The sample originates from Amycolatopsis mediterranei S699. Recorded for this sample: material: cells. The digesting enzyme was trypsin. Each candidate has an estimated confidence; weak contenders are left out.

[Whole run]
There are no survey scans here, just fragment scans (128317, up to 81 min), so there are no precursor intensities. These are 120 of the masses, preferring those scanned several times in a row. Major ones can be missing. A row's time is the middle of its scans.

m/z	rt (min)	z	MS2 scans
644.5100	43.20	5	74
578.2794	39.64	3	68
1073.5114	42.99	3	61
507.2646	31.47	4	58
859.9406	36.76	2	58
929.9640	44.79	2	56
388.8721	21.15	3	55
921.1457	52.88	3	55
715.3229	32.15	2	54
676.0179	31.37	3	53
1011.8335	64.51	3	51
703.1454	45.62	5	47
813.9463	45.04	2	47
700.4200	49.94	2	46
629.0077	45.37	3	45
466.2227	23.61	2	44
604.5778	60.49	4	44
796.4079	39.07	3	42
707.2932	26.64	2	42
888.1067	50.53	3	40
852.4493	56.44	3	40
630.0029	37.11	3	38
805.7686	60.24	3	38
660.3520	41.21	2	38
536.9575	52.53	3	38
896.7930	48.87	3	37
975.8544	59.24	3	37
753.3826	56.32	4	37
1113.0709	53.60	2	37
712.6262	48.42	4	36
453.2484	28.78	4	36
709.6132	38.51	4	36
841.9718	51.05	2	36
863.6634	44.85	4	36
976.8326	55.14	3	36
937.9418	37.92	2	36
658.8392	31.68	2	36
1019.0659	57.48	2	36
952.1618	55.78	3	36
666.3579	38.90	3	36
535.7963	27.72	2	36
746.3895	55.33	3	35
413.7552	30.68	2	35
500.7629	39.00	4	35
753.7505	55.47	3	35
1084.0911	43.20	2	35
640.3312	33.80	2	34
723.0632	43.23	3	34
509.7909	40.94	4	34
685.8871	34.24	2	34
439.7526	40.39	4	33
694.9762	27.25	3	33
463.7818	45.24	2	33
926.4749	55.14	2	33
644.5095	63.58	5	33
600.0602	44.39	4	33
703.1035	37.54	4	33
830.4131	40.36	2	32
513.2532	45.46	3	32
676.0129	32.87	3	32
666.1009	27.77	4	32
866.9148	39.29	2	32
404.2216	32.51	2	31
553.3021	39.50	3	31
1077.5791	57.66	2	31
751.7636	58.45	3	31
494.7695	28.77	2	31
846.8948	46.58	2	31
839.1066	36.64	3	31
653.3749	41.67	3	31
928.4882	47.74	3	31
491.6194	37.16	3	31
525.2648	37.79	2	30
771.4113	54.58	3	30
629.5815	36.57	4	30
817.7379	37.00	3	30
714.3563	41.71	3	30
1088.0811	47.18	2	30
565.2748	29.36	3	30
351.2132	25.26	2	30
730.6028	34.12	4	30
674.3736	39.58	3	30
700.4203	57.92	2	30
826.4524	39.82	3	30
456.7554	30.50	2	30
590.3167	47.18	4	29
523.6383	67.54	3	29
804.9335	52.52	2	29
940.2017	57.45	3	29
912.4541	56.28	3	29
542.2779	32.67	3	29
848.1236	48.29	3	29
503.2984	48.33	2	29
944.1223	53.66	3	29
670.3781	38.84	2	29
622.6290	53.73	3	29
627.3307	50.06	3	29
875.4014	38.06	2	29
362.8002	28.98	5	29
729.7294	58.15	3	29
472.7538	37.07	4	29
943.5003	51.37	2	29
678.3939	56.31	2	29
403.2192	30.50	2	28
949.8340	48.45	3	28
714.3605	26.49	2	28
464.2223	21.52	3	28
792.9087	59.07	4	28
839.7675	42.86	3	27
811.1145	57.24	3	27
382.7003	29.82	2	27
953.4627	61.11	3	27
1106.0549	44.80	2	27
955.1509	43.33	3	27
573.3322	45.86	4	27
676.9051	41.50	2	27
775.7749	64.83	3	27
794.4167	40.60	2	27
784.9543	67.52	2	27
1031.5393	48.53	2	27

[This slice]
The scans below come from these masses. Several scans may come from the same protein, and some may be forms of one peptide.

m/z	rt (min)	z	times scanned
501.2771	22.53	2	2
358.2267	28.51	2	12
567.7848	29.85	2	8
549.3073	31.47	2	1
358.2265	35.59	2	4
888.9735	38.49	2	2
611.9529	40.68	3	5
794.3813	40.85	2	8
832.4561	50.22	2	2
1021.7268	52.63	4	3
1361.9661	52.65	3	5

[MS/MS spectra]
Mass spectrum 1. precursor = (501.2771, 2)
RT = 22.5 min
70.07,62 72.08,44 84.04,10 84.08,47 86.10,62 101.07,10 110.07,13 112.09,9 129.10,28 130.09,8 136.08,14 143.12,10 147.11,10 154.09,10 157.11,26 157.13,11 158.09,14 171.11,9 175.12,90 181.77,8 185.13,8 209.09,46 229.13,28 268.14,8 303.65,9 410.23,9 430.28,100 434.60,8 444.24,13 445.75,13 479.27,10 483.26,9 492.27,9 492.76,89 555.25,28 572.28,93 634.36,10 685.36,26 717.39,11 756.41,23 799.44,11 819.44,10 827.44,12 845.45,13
Call: RQATDLAAR
Estimated probability: 0.99
From: Phosphoglycerate mutase (RAM_00925, A0A9R0NQD3)
Ion assignments: Imm-Q-NH3 at 84.04; Imm-L/I at 86.10; Imm-Q at 101.07; Imm-R-NH3 at 112.09; y1-H2O at 157.11; internal LA-CO at 157.13; y1-NH3 at 158.09; y1 at 175.12; internal LA at 185.13; b4++ at 229.13; b2-NH3 at 268.14; y4 at 430.28; p-H2O++ at 492.27; p-NH3++ at 492.76; b5-NH3 at 555.25; b5 at 572.28; b6 at 685.36; y7 at 717.39; b7 at 756.41; a8 at 799.44; b8 at 827.44; y8 at 845.45

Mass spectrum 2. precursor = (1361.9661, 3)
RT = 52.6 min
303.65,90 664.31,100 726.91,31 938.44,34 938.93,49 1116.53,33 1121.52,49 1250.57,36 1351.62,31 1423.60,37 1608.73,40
Call: KATVTDGSGAEVDLSELFGSDEPAVDAATEETQVTDETAK
Estimated probability: 0.60
From: Trigger factor (tig, A0A9R0UC52), if the peptide is right
Ion assignments: y6 at 664.31; y18++ at 938.44; b12 at 1116.53; y10 at 1121.52; y11 at 1250.57; y12 at 1351.62; y15 at 1608.73

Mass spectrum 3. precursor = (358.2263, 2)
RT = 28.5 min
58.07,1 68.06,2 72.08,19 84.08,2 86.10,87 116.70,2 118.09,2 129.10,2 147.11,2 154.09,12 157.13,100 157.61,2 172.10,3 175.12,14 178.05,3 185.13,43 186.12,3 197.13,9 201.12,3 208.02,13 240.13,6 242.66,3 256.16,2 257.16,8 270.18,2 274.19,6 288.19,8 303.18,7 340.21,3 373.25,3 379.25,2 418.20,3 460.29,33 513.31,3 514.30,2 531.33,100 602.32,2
Call: ALASVVR
Estimated probability: 0.99
From: Trigger factor (tig, A0A9R0UC52)
Ion assignments: Imm-V at 72.08; Imm-L/I at 86.10; a2 at 157.13; y1 at 175.12; b2 at 185.13; b3 at 256.16; y2-NH3 at 257.16; y2 at 274.19; y3 at 373.25; y4 at 460.29; y5-H2O at 513.31; y5-NH3 at 514.30; y5 at 531.33

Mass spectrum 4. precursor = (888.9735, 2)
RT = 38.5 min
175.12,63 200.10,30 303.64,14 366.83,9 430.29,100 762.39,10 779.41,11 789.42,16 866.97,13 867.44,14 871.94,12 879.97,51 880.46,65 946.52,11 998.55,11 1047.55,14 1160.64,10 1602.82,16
Call: AQQSGQLTAIYADVRR
Estimated probability: 0.90
From: Trigger factor (tig, A0A9R0UC52)
Ion assignments: y1 at 175.12; b2 at 200.10; y3 at 430.29; y6-NH3 at 762.39; y14++ at 789.42; b9-H2O at 867.44; p-H2O++ at 879.97; p-NH3++ at 880.46; y8-NH3 at 946.52; y9-NH3 at 1047.55; y10-NH3 at 1160.64; b15 at 1602.82

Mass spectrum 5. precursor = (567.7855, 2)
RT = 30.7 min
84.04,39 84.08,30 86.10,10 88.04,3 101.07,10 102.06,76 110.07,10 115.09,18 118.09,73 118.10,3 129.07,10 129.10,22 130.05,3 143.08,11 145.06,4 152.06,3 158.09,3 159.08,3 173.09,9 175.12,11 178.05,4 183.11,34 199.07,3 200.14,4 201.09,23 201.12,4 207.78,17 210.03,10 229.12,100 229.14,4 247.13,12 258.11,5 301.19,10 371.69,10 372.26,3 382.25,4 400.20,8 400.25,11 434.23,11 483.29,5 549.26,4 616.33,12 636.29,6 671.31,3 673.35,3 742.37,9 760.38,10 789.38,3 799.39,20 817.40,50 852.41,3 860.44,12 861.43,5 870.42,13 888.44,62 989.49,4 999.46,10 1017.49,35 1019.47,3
Call: KATVTDGSGAEV
Estimated probability: 0.99
From: Trigger factor (tig, A0A9R0UC52)
Ion assignments: Imm-E-H2O at 84.04; Imm-K-NH3 at 84.08; Imm-D at 88.04; internal GA-CO at 101.07; Imm-E at 102.06; y1 at 118.09; internal GA at 129.07; internal GS at 145.06; internal AT at 173.09; b2-NH3 at 183.11; b2 at 200.14; internal AE at 201.09; internal TV at 201.12; y2-H2O at 229.12; y2 at 247.13; internal GAE at 258.11; b3 at 301.19; b8-H2O++ at 371.69; a4 at 372.26; b4-H2O at 382.25; b9-H2O++ at 400.20; b4 at 400.25; b5-H2O at 483.29; b6 at 616.33; b7 at 673.35; b8-H2O at 742.37; b8 at 760.38; b9-H2O at 799.39; b9 at 817.40; a10 at 860.44; b10-H2O at 870.42; b10 at 888.44; a11 at 989.49; b11-H2O at 999.46; b11 at 1017.49

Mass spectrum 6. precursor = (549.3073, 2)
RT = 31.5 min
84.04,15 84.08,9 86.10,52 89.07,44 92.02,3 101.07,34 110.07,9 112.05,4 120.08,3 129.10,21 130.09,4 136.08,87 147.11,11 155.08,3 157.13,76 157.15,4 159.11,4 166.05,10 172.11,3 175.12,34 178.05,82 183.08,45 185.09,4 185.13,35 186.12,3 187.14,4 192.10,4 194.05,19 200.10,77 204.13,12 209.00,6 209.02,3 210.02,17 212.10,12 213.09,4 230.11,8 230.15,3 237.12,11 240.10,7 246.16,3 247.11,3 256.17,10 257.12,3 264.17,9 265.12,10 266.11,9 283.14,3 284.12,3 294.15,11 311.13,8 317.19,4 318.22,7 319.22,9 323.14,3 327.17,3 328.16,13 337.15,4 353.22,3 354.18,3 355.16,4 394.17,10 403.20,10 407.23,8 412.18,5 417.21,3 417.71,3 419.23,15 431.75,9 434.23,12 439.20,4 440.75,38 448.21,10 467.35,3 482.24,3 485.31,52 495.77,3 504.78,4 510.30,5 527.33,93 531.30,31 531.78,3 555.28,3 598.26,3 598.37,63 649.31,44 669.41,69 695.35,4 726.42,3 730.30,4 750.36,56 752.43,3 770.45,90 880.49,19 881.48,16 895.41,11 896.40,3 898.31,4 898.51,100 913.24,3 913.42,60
Call: AQQTAAPLAAR
Estimated probability: 0.99
From: Phosphoglycerate mutase (RAM_00925, A0A9R0NQD3)
Ion assignments: Imm-Q-NH3 at 84.04; Imm-L/I at 86.10; Imm-Q at 101.07; a2 at 172.11; y1 at 175.12; b2-NH3 at 183.08; b2 at 200.10; internal QT-H2O at 212.10; internal QT at 230.11; y2 at 246.16; internal LAA at 256.17; internal QQ at 257.12; y5++ at 264.17; b3-NH3 at 311.13; y3 at 317.19; b3 at 328.16; internal AAPL at 353.22; b4-NH3 at 412.18; y9-H2O++ at 440.75; b5-H2O at 482.24; y10-H2O++ at 504.78; y5-NH3 at 510.30; y5 at 527.33; y6 at 598.37; y7 at 669.41; y8-H2O at 752.43; y8 at 770.45; y9-H2O at 880.49; y9-NH3 at 881.48; y9 at 898.51
Apparently also in the isolation window: ALYTTESGGAK [z=2] - y1 at 147.11; b2 at 185.13; y5 at 419.23; y7 at 649.31; y8 at 750.36; y9 at 913.42

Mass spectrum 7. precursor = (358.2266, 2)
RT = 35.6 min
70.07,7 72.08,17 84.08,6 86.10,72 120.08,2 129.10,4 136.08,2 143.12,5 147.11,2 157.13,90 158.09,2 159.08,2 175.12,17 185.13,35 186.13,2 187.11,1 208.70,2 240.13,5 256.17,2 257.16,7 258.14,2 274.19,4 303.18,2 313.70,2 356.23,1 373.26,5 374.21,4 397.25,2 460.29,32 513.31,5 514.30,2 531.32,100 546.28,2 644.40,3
The same precursor as scan 3, but 7 min later. Recurring here: that scan's b2, b3, y1, y2, y3, y4 and y5.
Call: ALASVVR
Estimated probability: 0.99
From: Trigger factor (tig, A0A9R0UC52)
Ion assignments: Imm-V at 72.08; Imm-L/I at 86.10; a2 at 157.13; y1-NH3 at 158.09; internal AS at 159.08; y1 at 175.12; b2 at 185.13; internal SV at 187.11; internal ASV-H2O at 240.13; b3 at 256.17; y2-NH3 at 257.16; internal ASV at 258.14; y2 at 274.19; y6-H2O++ at 313.70; y3-NH3 at 356.23; y3 at 373.26; y4 at 460.29; y5-H2O at 513.31; y5-NH3 at 514.30; y5 at 531.32; y6 at 644.40

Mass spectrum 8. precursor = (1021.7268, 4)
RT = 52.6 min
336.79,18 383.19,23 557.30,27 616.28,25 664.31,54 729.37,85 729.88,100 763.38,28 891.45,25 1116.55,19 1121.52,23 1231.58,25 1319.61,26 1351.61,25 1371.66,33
Call: KATVTDGSGAEVDLSELFGSDEPAVDAATEETQVTDETAK
Estimated probability: 0.60
From: Trigger factor (tig, A0A9R0UC52), if the peptide is right
Ion assignments: internal PAVD at 383.19; b13++ at 616.28; y6 at 664.31; y7 at 763.38; y8 at 891.45; b12 at 1116.55; y10 at 1121.52; b13 at 1231.58; y12 at 1351.61

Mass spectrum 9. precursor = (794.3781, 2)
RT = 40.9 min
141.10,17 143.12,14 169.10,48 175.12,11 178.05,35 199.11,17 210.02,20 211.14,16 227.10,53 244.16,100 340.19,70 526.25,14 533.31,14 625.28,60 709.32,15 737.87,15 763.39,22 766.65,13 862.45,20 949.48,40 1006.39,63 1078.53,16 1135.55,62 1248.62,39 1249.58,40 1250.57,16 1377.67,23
Call: unidentified

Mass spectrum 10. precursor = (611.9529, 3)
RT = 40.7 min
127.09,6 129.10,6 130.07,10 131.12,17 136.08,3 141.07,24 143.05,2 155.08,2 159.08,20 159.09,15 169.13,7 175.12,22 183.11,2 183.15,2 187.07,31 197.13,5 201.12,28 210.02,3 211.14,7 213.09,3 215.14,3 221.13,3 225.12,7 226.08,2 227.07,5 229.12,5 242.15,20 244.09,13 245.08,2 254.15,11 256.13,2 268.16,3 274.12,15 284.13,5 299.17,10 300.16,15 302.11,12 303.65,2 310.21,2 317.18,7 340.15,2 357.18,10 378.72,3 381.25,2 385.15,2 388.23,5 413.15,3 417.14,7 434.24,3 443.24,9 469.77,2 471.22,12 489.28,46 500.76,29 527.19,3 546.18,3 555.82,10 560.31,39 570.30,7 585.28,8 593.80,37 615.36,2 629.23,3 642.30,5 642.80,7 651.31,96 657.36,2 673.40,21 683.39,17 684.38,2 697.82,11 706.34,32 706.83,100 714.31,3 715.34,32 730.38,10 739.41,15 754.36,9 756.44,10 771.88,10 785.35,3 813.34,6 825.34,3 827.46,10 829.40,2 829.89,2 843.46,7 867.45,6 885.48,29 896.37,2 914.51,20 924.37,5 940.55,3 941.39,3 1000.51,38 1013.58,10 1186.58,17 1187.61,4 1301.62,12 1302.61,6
Call: not identified

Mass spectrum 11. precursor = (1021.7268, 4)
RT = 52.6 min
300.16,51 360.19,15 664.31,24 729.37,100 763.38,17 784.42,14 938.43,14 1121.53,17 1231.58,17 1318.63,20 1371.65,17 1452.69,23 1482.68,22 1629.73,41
Call: KATVTDGSGAEVDLSELFGSDEPAVDAATEETQVTDETAK
Estimated probability: 0.60
From: Trigger factor (tig, A0A9R0UC52), if the peptide is right
Ion assignments: b6-NH3++ at 300.16; y6 at 664.31; y7 at 763.38; y10 at 1121.53; b13 at 1231.58

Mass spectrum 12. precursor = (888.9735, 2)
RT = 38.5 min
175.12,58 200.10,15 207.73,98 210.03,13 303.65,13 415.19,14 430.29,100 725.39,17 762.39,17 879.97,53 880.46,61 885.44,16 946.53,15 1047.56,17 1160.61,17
The same precursor as scan 4 and at about the same time. Recurring here: scan 4's b2, y1 and y3.
Call: AQQSGQLTAIYADVRR
Estimated probability: 0.90
From: Trigger factor (tig, A0A9R0UC52)
Ion assignments: y1 at 175.12; b2 at 200.10; b4 at 415.19; y3 at 430.29; y13++ at 725.39; y6-NH3 at 762.39; p-H2O++ at 879.97; p-NH3++ at 880.46; b9 at 885.44; y8-NH3 at 946.53; y9-NH3 at 1047.56

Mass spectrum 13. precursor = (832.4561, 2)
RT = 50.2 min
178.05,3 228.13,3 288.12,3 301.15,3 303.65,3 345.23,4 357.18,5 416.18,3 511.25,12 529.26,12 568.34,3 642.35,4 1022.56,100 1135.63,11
Call: GALDTALPGPPLTDLGR
Estimated probability: 0.90
From: Phosphoglycerate mutase (RAM_00925, A0A9R0NQD3)
Ion assignments: internal DTA at 288.12; y3 at 345.23; b4 at 357.18; b6-H2O at 511.25; b6 at 529.26; b7 at 642.35; y10 at 1022.56; y11 at 1135.63

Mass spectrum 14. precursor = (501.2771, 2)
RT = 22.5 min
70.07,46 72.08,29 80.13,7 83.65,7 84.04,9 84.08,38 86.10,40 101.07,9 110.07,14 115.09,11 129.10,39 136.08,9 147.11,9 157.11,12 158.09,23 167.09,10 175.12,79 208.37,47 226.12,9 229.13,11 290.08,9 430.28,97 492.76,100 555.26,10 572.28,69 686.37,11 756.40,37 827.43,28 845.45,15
Same precursor as scan 1 and at about the same time. The peaks in common include that scan's b4++, b5, b7, b8, y1, y4 and y8.
Call: RQATDLAAR
Estimated probability: 0.98
From: Phosphoglycerate mutase (RAM_00925, A0A9R0NQD3)
Ion assignments: Imm-Q-NH3 at 84.04; Imm-L/I at 86.10; Imm-Q at 101.07; y1-H2O at 157.11; y1-NH3 at 158.09; y1 at 175.12; b4++ at 229.13; y4 at 430.28; p-NH3++ at 492.76; b5-NH3 at 555.26; b5 at 572.28; b7 at 756.40; b8 at 827.43; y8 at 845.45

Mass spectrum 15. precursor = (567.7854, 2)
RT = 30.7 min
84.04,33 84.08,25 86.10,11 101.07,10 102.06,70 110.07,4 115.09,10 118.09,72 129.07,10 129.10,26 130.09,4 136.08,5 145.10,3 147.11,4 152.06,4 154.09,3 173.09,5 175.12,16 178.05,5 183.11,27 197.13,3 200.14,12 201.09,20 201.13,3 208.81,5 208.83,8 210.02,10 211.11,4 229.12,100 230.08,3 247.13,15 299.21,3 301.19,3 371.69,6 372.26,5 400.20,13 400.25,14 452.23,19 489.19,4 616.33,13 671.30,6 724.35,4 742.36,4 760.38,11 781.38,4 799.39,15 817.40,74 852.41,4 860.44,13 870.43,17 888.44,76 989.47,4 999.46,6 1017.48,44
Same precursor as scan 5 and at about the same time. Recurring here: scan 5's b4, b6, b8, b9, b10, b11, y1 and y2.
Call: KATVTDGSGAEV
Estimated probability: 0.99
From: Trigger factor (tig, A0A9R0UC52)
Ion assignments: Imm-E-H2O at 84.04; Imm-K-NH3 at 84.08; internal GA-CO at 101.07; Imm-E at 102.06; y1 at 118.09; internal GA at 129.07; internal AT-CO at 145.10; internal AT at 173.09; b2-NH3 at 183.11; b2 at 200.14; internal AE at 201.09; y2-H2O at 229.12; y2 at 247.13; b3 at 301.19; b8-H2O++ at 371.69; a4 at 372.26; b9-H2O++ at 400.20; b4 at 400.25; b6 at 616.33; b8-H2O at 742.36; b8 at 760.38; b9-H2O at 799.39; b9 at 817.40; b10-H2O at 870.43; b10 at 888.44; b11-H2O at 999.46; b11 at 1017.48

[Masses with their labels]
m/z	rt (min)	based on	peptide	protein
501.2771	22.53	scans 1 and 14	RQATDLAAR	Phosphoglycerate mutase (A0A9R0NQD3)
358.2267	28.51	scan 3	ALASVVR	tig
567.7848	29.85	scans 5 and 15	KATVTDGSGAEV	tig
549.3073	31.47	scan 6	AQQTAAPLAAR	Phosphoglycerate mutase (A0A9R0NQD3)
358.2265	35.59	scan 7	ALASVVR	tig
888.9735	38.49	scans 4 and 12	AQQSGQLTAIYADVRR	tig
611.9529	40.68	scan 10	unassigned	-
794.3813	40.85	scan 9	unassigned	-
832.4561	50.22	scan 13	GALDTALPGPPLTDLGR	Phosphoglycerate mutase (A0A9R0NQD3)
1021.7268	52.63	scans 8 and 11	KATVTDGSGAEVDLSELFGSDEPAVDAATEETQVTDETAK (uncertain)	tig, if the peptide is right
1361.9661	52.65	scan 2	KATVTDGSGAEVDLSELFGSDEPAVDAATEETQVTDETAK (uncertain)	tig, if the peptide is right

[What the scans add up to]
- Scans 1, 6, 13 and 14: 3 peptides of Phosphoglycerate mutase (RAM_00925, A0A9R0NQD3). These scans cover residues 17-42 and 59-69 of its 205 residues.
- Scans 3, 4, 5, 7, 12 and 15: 3 peptides of Trigger factor (tig, A0A9R0UC52). These scans cover residues 395-410 and 413-431 of its 463 residues. Scans 2, 8 and 11 may belong here too.